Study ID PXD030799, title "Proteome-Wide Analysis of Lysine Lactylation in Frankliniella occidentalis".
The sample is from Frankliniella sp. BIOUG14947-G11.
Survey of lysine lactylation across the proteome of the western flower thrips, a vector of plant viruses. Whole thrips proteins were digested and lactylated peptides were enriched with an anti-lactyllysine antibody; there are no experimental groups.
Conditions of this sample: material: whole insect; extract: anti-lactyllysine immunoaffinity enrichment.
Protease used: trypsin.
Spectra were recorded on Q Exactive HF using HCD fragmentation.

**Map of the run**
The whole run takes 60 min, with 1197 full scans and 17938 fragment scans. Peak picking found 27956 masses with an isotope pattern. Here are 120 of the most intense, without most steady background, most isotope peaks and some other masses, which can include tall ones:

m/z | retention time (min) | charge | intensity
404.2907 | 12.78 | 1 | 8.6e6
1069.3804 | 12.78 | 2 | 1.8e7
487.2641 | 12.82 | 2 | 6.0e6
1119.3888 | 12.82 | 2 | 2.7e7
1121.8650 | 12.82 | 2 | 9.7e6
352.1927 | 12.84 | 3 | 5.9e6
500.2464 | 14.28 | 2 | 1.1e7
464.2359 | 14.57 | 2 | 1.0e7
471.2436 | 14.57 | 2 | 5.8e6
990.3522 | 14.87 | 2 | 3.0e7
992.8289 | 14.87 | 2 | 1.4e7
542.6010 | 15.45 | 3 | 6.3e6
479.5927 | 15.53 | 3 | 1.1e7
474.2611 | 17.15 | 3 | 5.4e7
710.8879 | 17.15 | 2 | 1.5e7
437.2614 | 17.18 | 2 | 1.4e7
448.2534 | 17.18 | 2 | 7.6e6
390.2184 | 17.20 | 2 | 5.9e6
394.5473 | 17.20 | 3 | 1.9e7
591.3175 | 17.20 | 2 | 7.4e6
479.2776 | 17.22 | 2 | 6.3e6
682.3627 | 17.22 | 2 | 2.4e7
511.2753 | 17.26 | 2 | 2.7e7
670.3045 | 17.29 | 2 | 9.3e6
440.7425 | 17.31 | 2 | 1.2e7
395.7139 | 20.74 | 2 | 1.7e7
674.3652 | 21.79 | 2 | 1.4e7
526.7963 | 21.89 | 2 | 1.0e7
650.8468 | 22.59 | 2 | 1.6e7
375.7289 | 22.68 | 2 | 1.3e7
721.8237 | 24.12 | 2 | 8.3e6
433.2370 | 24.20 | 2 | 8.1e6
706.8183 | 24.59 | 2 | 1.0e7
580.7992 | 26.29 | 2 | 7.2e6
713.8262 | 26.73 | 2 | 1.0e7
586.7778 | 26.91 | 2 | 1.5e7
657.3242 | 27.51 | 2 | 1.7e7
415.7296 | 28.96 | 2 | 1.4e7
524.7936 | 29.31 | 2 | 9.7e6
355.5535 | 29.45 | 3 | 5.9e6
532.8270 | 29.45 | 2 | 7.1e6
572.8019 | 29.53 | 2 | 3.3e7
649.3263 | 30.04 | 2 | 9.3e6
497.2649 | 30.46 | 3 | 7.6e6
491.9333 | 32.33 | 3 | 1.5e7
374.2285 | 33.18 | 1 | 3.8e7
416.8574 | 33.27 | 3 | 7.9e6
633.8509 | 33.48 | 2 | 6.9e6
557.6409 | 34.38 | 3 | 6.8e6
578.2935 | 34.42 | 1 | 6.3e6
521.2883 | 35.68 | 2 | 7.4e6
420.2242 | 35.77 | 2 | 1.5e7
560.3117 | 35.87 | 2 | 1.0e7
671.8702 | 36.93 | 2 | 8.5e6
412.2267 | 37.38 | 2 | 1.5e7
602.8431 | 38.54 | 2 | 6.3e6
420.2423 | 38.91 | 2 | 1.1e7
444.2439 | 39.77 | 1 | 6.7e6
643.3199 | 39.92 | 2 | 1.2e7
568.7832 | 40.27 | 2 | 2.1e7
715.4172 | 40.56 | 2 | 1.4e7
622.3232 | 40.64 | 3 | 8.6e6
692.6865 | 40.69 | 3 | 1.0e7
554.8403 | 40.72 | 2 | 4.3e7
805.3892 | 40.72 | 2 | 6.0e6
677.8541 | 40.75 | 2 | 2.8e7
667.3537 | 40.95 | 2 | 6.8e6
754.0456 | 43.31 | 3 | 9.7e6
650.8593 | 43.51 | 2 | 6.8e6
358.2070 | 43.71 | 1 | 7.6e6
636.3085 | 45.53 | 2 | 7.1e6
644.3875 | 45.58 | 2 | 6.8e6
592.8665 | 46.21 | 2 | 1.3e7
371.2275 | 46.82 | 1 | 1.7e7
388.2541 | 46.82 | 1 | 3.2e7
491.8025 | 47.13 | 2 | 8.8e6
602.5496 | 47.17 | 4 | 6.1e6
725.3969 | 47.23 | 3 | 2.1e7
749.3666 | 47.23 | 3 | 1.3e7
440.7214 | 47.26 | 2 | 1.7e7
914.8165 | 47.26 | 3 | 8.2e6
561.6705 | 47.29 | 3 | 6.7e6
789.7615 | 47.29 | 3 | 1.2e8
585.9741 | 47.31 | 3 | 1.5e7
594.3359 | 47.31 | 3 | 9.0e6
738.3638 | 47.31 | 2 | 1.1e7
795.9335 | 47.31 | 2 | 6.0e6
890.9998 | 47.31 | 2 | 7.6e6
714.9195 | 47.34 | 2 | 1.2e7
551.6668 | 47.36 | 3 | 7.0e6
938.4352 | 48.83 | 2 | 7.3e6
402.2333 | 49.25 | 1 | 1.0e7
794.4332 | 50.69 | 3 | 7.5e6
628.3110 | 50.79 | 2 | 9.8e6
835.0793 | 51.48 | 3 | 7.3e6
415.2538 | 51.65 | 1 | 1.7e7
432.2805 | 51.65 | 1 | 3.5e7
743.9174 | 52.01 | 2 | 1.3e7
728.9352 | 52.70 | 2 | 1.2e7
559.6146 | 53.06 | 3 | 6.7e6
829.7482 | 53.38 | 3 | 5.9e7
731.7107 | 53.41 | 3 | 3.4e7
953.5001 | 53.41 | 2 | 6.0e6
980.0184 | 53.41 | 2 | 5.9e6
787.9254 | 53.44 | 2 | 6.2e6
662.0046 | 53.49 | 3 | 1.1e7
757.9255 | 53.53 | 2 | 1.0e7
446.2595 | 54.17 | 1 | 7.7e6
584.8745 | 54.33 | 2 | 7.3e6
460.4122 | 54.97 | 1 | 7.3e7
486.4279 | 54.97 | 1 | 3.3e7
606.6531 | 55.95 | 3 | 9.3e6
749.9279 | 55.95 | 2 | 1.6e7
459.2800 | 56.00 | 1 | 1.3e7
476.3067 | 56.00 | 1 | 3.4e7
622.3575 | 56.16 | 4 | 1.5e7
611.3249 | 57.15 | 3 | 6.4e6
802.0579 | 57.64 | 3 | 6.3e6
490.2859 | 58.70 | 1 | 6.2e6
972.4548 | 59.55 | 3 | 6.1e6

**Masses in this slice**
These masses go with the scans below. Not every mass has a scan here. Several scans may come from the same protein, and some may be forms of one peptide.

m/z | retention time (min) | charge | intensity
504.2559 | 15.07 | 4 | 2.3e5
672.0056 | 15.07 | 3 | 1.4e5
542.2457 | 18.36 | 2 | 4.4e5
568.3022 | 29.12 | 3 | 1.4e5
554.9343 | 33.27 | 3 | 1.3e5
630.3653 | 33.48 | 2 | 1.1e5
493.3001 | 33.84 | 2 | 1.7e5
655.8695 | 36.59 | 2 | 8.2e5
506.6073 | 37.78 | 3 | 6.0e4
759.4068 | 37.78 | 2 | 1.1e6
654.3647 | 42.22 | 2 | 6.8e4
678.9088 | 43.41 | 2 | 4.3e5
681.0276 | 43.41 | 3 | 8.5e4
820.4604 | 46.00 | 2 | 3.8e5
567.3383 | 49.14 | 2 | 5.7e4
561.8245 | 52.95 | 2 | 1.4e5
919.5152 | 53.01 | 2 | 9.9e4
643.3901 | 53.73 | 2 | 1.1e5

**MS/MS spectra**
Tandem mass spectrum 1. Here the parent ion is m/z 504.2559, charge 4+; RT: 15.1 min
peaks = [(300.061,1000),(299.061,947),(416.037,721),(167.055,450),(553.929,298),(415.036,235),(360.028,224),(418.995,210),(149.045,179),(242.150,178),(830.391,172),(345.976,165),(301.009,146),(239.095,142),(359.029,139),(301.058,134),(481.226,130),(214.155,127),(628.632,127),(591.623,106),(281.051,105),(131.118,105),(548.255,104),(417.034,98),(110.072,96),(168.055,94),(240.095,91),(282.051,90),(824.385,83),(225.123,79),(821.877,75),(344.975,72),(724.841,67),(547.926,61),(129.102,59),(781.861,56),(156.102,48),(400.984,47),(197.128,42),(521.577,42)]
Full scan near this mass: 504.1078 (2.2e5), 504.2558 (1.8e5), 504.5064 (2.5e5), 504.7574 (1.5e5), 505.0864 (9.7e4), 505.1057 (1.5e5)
Suggested sequence: LQIPNHNVHHGNYQNTK
P(correct): 90%
Source protein: Basic juvenile hormone-suppressible protein 2-like (LOC113216224, A0A9C6U9M6, Frankliniella occidentalis)
Identified fragments: immonium H (110.072) | y1-H2O (129.102) | a2 (214.155) | b2-NH3 (225.123) | b2 (242.150) | y8++ (481.226) | y13+++ (521.577) | y14+++ (553.929) | y15+++ (591.623) | y12++ (724.841) | y13++ (781.861) | y14-NH3++ (821.877) | y7 (824.385) | y14++ (830.391)

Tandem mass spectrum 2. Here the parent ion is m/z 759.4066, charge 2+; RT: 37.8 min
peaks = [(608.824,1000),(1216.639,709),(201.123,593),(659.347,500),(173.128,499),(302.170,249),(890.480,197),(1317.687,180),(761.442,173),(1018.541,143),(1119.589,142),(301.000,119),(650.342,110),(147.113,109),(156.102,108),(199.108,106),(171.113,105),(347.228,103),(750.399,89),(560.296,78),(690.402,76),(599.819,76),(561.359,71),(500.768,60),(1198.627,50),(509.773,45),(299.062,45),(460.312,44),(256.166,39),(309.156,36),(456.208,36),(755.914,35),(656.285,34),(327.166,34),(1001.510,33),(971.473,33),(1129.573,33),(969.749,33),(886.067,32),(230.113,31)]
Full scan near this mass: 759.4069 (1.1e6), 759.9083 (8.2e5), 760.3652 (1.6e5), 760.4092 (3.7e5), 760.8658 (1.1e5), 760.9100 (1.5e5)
Suggested sequence: SITPTQEAETLK(+72.02)K
P(correct): 85%
Source protein: ATP synthase subunit b (LOC113208796, A0A6J1SLY4, Frankliniella occidentalis)
Identified fragments: y1 (147.113) | internal TP-CO (171.113) | a2 (173.128) | internal TP (199.108) | b2 (201.123) | internal TQ (230.113) | b3 (302.170) | internal PTQ-H2O (309.156) | internal PTQ (327.166) | y2 (347.228) | internal PTQE (456.208) | y3 (460.312) | y8-H2O++ (500.768) | y8++ (509.773) | y9++ (560.296) | y4 (561.359) | y10-H2O++ (599.819) | y10++ (608.824) | y11-H2O++ (650.342) | internal PTQEAE (656.285) | y11++ (659.347) | y5 (690.402) | precursor-H2O++ (750.399) | y6 (761.442) | y7 (890.480) | y8-NH3 (1001.510) | y8 (1018.541) | y9 (1119.589) | y10-H2O (1198.627) | y10 (1216.639) | y11 (1317.687)

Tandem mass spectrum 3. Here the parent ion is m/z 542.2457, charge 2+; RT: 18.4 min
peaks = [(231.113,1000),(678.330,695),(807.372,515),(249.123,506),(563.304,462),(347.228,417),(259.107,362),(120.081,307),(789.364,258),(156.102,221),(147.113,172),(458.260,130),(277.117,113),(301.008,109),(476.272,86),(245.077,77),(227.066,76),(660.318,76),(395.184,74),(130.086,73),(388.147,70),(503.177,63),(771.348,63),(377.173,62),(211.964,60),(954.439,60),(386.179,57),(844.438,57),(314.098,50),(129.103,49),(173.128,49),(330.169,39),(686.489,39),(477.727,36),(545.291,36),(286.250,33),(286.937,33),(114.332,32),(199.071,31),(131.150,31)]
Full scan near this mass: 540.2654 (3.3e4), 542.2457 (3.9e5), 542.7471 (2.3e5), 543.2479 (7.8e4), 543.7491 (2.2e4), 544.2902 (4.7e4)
Suggested sequence: EFEDSEK(+72.02)K
P(correct): 90%
Source protein: ATP synthase subunit b (LOC113208796, A0A6J1SLY4, Frankliniella occidentalis)
Identified fragments: immonium F (120.081) | y1-H2O (129.103) | y1-NH3 (130.086) | y1 (147.113) | internal ED-H2O (227.066) | internal ED (245.077) | a2 (249.123) | b2-H2O (259.107) | b2 (277.117) | y2 (347.228) | b3-H2O (388.147) | y6-H2O++ (395.184) | y3-H2O (458.260) | y3 (476.272) | y7++ (477.727) | b4-H2O (503.177) | y4-H2O (545.291) | y4 (563.304) | y5-H2O (660.318) | y5 (678.330) | y6-H2O (789.364) | y6 (807.372) | y7 (954.439)

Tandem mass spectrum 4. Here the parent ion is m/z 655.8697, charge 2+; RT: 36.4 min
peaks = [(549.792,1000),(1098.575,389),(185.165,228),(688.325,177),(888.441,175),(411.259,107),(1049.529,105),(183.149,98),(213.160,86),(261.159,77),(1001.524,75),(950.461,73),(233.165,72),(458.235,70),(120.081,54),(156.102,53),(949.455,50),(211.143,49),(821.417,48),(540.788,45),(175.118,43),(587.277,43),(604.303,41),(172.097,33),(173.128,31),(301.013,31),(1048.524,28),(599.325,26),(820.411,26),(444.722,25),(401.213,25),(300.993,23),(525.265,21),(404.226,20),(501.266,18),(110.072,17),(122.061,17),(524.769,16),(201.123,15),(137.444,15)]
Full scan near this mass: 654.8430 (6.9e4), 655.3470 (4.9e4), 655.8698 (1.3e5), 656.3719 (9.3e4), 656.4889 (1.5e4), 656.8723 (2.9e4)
Suggested sequence: IVPLK(+72.02)TEGPER
P(correct): 90%
Source protein: ATP synthase subunit b (LOC113208796, A0A6J1SLY4, Frankliniella occidentalis)
Identified fragments: y1 (175.118) | internal PL-CO (183.149) | a2 (185.165) | internal PL (211.143) | b2 (213.160) | y3 (401.213) | internal PLK(+72.02) (411.259) | y7++ (444.722) | y4 (458.235) | y8++ (501.266) | y9-H2O++ (540.788) | y9++ (549.792) | y5 (587.277) | y10++ (599.325) | y6 (688.325) | y7 (888.441) | y8 (1001.524) | y9 (1098.575)

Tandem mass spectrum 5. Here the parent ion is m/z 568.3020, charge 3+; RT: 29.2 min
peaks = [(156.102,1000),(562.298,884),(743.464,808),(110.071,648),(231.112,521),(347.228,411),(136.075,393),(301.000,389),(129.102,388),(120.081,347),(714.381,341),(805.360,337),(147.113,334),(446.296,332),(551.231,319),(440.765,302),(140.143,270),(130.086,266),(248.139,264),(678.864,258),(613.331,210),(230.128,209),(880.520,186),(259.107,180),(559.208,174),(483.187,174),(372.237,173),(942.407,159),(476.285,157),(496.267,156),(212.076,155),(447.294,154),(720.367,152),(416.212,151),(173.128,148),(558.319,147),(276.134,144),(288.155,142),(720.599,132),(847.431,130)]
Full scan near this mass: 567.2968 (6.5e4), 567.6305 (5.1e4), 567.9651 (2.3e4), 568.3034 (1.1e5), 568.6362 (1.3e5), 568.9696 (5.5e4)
Suggested sequence: QFANQYAHPTVVK(+72.02)K
P(correct): 90%
Source protein: Basic juvenile hormone-suppressible protein 2-like (LOC113216224, A0A9C6U9M6, Frankliniella occidentalis)
Identified fragments: immonium H (110.071) | immonium F (120.081) | y1-H2O (129.102) | y1-NH3 (130.086) | immonium Y (136.075) | y1 (147.113) | a2 (248.139) | b2-NH3 (259.107) | b2 (276.134) | y2 (347.228) | y6++ (372.237) | y7++ (440.765) | y3 (446.296) | y8++ (476.285) | precursor-H2O+++ (562.298) | y10-NH3++ (613.331) | y11++ (678.864) | y12++ (714.381) | y6 (743.464) | b7-H2O (805.360) | y7 (880.520)

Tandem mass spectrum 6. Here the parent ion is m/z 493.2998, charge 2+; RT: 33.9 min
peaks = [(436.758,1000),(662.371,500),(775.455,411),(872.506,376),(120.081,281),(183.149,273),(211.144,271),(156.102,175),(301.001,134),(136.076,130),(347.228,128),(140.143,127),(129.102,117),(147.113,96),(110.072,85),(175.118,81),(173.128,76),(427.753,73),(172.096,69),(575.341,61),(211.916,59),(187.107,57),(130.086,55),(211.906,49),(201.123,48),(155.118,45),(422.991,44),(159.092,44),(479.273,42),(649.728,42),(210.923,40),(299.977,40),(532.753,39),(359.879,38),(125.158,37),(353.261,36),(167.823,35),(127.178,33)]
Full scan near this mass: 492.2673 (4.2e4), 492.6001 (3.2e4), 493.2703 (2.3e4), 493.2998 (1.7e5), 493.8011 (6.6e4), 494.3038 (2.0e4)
Suggested sequence: IPLSVEK(+72.02)K
P(correct): 90%
Source protein: Acetyl-CoA carboxylase isoform X1 (LOC113213728, A0A6J1T6Z1, Frankliniella occidentalis)
Identified fragments: y1-H2O (129.102) | y1-NH3 (130.086) | y1 (147.113) | internal LS-CO (173.128) | a2 (183.149) | internal SV (187.107) | internal LS (201.123) | b2 (211.144) | y2 (347.228) | y7-H2O++ (427.753) | y7++ (436.758) | y4 (575.341) | y5 (662.371) | y6 (775.455) | y7 (872.506)

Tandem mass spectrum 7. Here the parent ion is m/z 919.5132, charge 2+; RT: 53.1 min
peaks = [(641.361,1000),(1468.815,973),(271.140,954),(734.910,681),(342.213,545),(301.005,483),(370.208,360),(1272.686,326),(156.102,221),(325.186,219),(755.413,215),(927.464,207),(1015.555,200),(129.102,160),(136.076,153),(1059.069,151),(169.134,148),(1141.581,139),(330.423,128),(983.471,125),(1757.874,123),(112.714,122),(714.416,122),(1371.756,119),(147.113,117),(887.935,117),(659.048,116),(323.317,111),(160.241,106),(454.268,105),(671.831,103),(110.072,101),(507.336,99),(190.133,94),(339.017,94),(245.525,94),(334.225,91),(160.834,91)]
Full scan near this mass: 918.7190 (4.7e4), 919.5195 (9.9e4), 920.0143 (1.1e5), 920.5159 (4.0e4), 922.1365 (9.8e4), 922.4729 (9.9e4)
Suggested sequence: VGNVPVGK(+72.02)FINPPSNVK
P(correct): 90%
Source protein: Defense protein Hdd11 (LOC113213226, A0A6J1T4X9, Frankliniella occidentalis)
Identified fragments: a2 (129.102) | y1 (147.113) | b3 (271.140) | internal INP (325.186) | y3-H2O (342.213) | b4 (370.208) | internal PVGK(+72.02) (454.268) | y6 (641.361) | internal PVGK(+72.02)FI (714.416) | y13++ (734.910) | y9 (1015.555) | y11 (1272.686) | y12 (1371.756) | y13 (1468.815)

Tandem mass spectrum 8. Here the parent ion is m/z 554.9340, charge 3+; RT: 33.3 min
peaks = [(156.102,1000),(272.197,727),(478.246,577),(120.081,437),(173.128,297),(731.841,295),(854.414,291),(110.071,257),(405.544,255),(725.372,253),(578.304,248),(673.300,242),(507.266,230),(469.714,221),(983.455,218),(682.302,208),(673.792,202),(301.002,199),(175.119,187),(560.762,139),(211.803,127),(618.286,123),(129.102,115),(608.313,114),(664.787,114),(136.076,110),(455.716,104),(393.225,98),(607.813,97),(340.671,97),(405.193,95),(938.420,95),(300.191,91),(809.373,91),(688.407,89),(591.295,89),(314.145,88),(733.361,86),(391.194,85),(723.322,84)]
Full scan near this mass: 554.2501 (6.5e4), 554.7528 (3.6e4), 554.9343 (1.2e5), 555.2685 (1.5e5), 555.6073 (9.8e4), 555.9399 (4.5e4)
Suggested sequence: K(+72.02)VENHEEFANAFR
P(correct): 90%
Source protein: Acetyl-CoA carboxylase isoform X1 (LOC113213728, A0A6J1T6Z1, Frankliniella occidentalis)
Identified fragments: immonium H (110.071) | immonium F (120.081) | a1 (173.128) | y1 (175.119) | a2 (272.197) | b2 (300.191) | b5++ (340.671) | y3 (393.225) | b6++ (405.193) | b7++ (469.714) | y4 (507.266) | y9++ (560.762) | y5 (578.304) | y11-H2O++ (673.300) | y11-NH3++ (673.792) | y11++ (682.302) | y12-NH3++ (723.322) | y6 (725.372) | y12++ (731.841) | b6 (809.373) | y7 (854.414) | b7 (938.420) | y8 (983.455)

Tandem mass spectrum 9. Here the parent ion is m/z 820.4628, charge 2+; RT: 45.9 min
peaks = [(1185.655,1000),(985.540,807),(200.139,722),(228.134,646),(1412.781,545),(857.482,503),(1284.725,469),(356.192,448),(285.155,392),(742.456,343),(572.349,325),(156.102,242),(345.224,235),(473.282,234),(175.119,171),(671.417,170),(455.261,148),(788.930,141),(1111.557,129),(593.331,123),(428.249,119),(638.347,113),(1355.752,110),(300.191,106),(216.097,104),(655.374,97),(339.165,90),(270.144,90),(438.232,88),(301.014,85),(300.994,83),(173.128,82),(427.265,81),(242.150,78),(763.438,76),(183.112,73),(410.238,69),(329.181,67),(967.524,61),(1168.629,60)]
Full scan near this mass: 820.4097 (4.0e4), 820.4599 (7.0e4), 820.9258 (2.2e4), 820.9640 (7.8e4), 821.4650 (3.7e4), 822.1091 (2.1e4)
Suggested sequence: NIGAVK(+72.02)QDAVVQGIR
P(correct): 90%
Source protein: Acetyl-CoA carboxylase isoform X1 (LOC113213728, A0A6J1T6Z1, Frankliniella occidentalis)
Identified fragments: y1 (175.119) | a2 (200.139) | b2 (228.134) | internal IGA (242.150) | b3 (285.155) | internal VK(+72.02) (300.191) | internal K(+72.02)Q (329.181) | b4-NH3 (339.165) | y3 (345.224) | b4 (356.192) | a5 (427.265) | internal VK(+72.02)Q (428.249) | b5-NH3 (438.232) | b5 (455.261) | y4 (473.282) | y5 (572.349) | y10++ (593.331) | b6-NH3 (638.347) | b6 (655.374) | y6 (671.417) | y7 (742.456) | y14++ (763.438) | y8 (857.482) | y9-H2O (967.524) | y9 (985.540) | y10-NH3 (1168.629) | y10 (1185.655) | y11 (1284.725) | y12 (1355.752) | y13 (1412.781)

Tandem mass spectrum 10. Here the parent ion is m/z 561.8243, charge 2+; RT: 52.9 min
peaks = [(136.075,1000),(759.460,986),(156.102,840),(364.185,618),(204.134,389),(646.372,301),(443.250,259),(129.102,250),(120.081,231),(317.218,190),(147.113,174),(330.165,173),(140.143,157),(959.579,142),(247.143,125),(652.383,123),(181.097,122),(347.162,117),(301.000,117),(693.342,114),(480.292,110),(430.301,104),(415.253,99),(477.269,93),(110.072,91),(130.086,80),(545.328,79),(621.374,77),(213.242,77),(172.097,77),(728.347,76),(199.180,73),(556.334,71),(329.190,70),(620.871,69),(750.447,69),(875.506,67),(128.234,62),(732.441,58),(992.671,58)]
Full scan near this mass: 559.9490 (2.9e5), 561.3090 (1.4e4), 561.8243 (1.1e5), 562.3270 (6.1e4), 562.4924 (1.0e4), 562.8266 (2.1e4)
Suggested sequence: YK(+72.02)ITDIIGK
P(correct): 90%
Source protein: Acetyl-CoA carboxylase isoform X1 (LOC113213728, A0A6J1T6Z1, Frankliniella occidentalis)
Identified fragments: y1-H2O (129.102) | y1-NH3 (130.086) | immonium Y (136.075) | y1 (147.113) | y2 (204.134) | y3 (317.218) | internal ITD (330.165) | b2-NH3 (347.162) | b2 (364.185) | internal K(+72.02)IT (415.253) | y4 (430.301) | internal ITDI (443.250) | b3 (477.269) | y8++ (480.292) | y5 (545.328) | y6 (646.372) | b5 (693.342) | y7 (759.460) | y8 (959.579)

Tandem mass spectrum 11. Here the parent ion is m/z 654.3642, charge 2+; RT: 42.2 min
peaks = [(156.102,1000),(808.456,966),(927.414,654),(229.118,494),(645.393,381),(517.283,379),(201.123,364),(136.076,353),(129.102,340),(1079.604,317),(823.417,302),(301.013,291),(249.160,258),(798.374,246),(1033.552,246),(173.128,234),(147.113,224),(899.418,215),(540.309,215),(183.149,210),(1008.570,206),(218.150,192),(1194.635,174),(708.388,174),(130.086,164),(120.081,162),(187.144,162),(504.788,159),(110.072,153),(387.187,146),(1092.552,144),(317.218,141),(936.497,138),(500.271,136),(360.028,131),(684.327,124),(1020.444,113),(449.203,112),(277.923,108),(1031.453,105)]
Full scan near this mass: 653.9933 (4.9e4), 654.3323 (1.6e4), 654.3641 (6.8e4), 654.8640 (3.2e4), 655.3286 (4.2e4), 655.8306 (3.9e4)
Suggested sequence: LDAK(+72.02)YSQLVAK
P(correct): 90%
Source protein: Acetyl-CoA carboxylase isoform X1 (LOC113213728, A0A6J1T6Z1, Frankliniella occidentalis)
Identified fragments: y1-H2O (129.102) | y1-NH3 (130.086) | immonium Y (136.076) | y1 (147.113) | a2 (201.123) | y2 (218.150) | b2 (229.118) | y3 (317.218) | internal DAK(+72.02) (387.187) | b4 (500.271) | y8++ (504.788) | y9++ (540.309) | y6 (645.393) | y7 (808.456) | y8 (1008.570) | y9 (1079.604) | y10 (1194.635)

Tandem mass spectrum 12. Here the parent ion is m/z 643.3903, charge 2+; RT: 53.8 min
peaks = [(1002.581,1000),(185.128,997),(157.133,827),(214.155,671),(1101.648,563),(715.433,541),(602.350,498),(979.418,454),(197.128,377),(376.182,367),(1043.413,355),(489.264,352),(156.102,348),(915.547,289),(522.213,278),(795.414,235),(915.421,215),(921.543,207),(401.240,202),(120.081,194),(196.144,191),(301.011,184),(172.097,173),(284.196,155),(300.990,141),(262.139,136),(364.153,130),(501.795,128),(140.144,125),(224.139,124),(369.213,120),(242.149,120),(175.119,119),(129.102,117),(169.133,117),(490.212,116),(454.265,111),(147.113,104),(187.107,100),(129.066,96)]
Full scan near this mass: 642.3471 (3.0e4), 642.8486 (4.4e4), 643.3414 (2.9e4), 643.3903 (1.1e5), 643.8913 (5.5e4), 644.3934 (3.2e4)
Suggested sequence: ALVSK(+72.02)ILLNDK
P(correct): 90%
Source protein: Ras-related protein Rab-44 isoform X1 (LOC113210492, A0A6J1T0S5, Frankliniella occidentalis)
Identified fragments: y1-H2O (129.102) | y1 (147.113) | a2 (157.133) | b2 (185.128) | internal VS (187.107) | y2 (262.139) | b3 (284.196) | y3 (376.182) | internal SK(+72.02)I (401.240) | y4 (489.264) | y8++ (501.795) | y5 (602.350) | y6 (715.433) | y7 (915.547) | y8 (1002.581) | y9 (1101.648)

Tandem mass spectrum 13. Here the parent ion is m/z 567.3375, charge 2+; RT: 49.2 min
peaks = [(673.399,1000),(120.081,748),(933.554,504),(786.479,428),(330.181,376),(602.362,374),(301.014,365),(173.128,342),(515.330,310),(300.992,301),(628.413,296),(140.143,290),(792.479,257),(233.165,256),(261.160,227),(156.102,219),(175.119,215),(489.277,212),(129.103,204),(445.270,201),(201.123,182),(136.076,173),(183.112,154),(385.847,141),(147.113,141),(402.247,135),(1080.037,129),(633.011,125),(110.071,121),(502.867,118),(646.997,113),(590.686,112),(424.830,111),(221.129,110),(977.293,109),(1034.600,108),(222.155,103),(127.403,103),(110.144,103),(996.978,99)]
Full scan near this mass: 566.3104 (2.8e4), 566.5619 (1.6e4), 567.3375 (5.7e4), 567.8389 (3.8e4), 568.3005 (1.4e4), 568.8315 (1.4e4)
Suggested sequence: VTFLALNK(+72.02)R
P(correct): 90%
Source protein: Acetyl-CoA carboxylase isoform X1 (LOC113213728, A0A6J1T6Z1, Frankliniella occidentalis)
Identified fragments: immonium F (120.081) | a2 (173.128) | y1 (175.119) | b2-H2O (183.112) | b2 (201.123) | internal FL-CO (233.165) | internal FL (261.160) | b3-H2O (330.181) | y3 (489.277) | y4 (602.362) | y5 (673.399) | y6 (786.479) | y7 (933.554) | y8 (1034.600)

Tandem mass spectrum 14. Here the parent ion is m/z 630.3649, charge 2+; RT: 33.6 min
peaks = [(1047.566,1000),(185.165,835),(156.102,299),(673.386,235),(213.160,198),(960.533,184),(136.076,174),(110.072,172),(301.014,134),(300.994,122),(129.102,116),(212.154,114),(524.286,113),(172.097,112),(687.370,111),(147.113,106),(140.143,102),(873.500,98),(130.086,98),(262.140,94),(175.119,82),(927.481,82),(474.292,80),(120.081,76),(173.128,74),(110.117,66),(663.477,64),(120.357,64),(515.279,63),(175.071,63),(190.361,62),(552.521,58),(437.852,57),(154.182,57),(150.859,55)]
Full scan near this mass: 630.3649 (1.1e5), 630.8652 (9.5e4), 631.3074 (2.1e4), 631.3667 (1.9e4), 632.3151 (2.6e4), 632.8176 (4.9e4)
Suggested sequence: VISSK(+72.02)AQIVDK
P(correct): 90%
Source protein: FAD-dependent oxidoreductase domain-containing protein 1 (LOC113212125, A0A9C6X6P1, Frankliniella occidentalis)
Identified fragments: y1-H2O (129.102) | y1-NH3 (130.086) | y1 (147.113) | internal SS (175.071) | a2 (185.165) | b2 (213.160) | y2 (262.140) | y4 (474.292) | y9-H2O++ (515.279) | y9++ (524.286) | y6 (673.386) | y7 (873.500) | y8 (960.533) | y9 (1047.566)

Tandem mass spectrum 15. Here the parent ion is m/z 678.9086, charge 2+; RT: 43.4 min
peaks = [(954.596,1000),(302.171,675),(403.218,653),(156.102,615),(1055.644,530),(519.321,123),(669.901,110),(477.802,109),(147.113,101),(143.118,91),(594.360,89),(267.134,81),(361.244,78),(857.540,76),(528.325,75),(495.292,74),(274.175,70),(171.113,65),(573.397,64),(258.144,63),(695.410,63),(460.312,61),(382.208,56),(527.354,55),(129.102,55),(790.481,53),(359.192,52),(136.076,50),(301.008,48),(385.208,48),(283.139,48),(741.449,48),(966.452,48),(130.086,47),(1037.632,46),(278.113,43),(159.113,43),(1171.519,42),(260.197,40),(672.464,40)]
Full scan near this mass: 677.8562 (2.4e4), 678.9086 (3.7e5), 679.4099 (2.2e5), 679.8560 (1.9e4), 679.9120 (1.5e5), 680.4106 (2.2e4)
Suggested sequence: TK(+72.02)TPGQVIVTIK
P(correct): 90%
Source protein: Defense protein Hdd11 (LOC113213226, A0A6J1T4X9, Frankliniella occidentalis)
Identified fragments: y1-H2O (129.102) | y1-NH3 (130.086) | y1 (147.113) | y2 (260.197) | a2 (274.175) | internal PGQ (283.139) | b2 (302.171) | y3 (361.244) | internal PGQV (382.208) | b3-H2O (385.208) | b3 (403.218) | y4 (460.312) | y9++ (477.802) | internal PGQVI (495.292) | y10-H2O++ (519.321) | y10++ (528.325) | y5 (573.397) | internal PGQVIV (594.360) | precursor-H2O++ (669.901) | y6 (672.464) | y8 (857.540) | y9 (954.596) | y10-H2O (1037.632) | y10 (1055.644)

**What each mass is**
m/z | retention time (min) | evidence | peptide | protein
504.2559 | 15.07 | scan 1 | LQIPNHNVHHGNYQNTK | Basic juvenile hormone-suppressible protein 2-like (A0A9C6U9M6)
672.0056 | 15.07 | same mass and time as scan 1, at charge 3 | LQIPNHNVHHGNYQNTK | Basic juvenile hormone-suppressible protein 2-like (A0A9C6U9M6)
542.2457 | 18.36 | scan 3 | EFEDSEK(+72.02)K | ATP synthase subunit b (A0A6J1SLY4)
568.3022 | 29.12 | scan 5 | QFANQYAHPTVVK(+72.02)K | Basic juvenile hormone-suppressible protein 2-like (A0A9C6U9M6)
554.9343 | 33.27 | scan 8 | K(+72.02)VENHEEFANAFR | Acetyl-CoA carboxylase isoform X1 (A0A6J1T6Z1)
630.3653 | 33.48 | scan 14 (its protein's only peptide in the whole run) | VISSK(+72.02)AQIVDK | FAD-dependent oxidoreductase domain-containing protein 1 (A0A9C6X6P1) (rests on one peptide)
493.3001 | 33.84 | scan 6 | IPLSVEK(+72.02)K | Acetyl-CoA carboxylase isoform X1 (A0A6J1T6Z1)
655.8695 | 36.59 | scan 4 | IVPLK(+72.02)TEGPER | ATP synthase subunit b (A0A6J1SLY4)
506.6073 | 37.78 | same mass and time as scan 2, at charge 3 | SITPTQEAETLK(+72.02)K | ATP synthase subunit b (A0A6J1SLY4)
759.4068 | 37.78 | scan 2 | SITPTQEAETLK(+72.02)K | ATP synthase subunit b (A0A6J1SLY4)
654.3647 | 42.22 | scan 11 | LDAK(+72.02)YSQLVAK | Acetyl-CoA carboxylase isoform X1 (A0A6J1T6Z1)
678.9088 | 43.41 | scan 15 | TK(+72.02)TPGQVIVTIK | Defense protein Hdd11 (A0A6J1T4X9)
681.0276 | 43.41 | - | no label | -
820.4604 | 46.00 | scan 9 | NIGAVK(+72.02)QDAVVQGIR | Acetyl-CoA carboxylase isoform X1 (A0A6J1T6Z1)
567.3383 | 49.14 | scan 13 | VTFLALNK(+72.02)R | Acetyl-CoA carboxylase isoform X1 (A0A6J1T6Z1)
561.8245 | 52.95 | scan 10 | YK(+72.02)ITDIIGK | Acetyl-CoA carboxylase isoform X1 (A0A6J1T6Z1)
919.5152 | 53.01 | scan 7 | VGNVPVGK(+72.02)FINPPSNVK | Defense protein Hdd11 (A0A6J1T4X9)
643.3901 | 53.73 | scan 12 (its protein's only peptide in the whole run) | ALVSK(+72.02)ILLNDK | Ras-related protein Rab-44 isoform X1 (A0A6J1T0S5) (rests on one peptide)

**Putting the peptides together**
- Scans 1 and 5: 2 peptides of Basic juvenile hormone-suppressible protein 2-like (LOC113216224, A0A9C6U9M6, Frankliniella occidentalis). These scans cover residues 18-34 and 74-87 of its 213 residues.
- Scans 2, 3 and 4: 3 peptides of ATP synthase subunit b (LOC113208796, A0A6J1SLY4, Frankliniella occidentalis). These scans cover residues 53-63, 163-170 and 252-264 of its 276 residues.
- Scans 6, 8, 9, 10, 11 and 13: 6 peptides of Acetyl-CoA carboxylase isoform X1 (LOC113213728, A0A6J1T6Z1, Frankliniella occidentalis). These scans cover residues 306-318, 893-900, 1309-1317, 1748-1756, 2108-2118 and 2257-2271 of its 2313 residues.
- Scans 7 and 15: 2 peptides of Defense protein Hdd11 (LOC113213226, A0A6J1T4X9, Frankliniella occidentalis). These scans cover residues 53-64 and 78-94 of its 155 residues.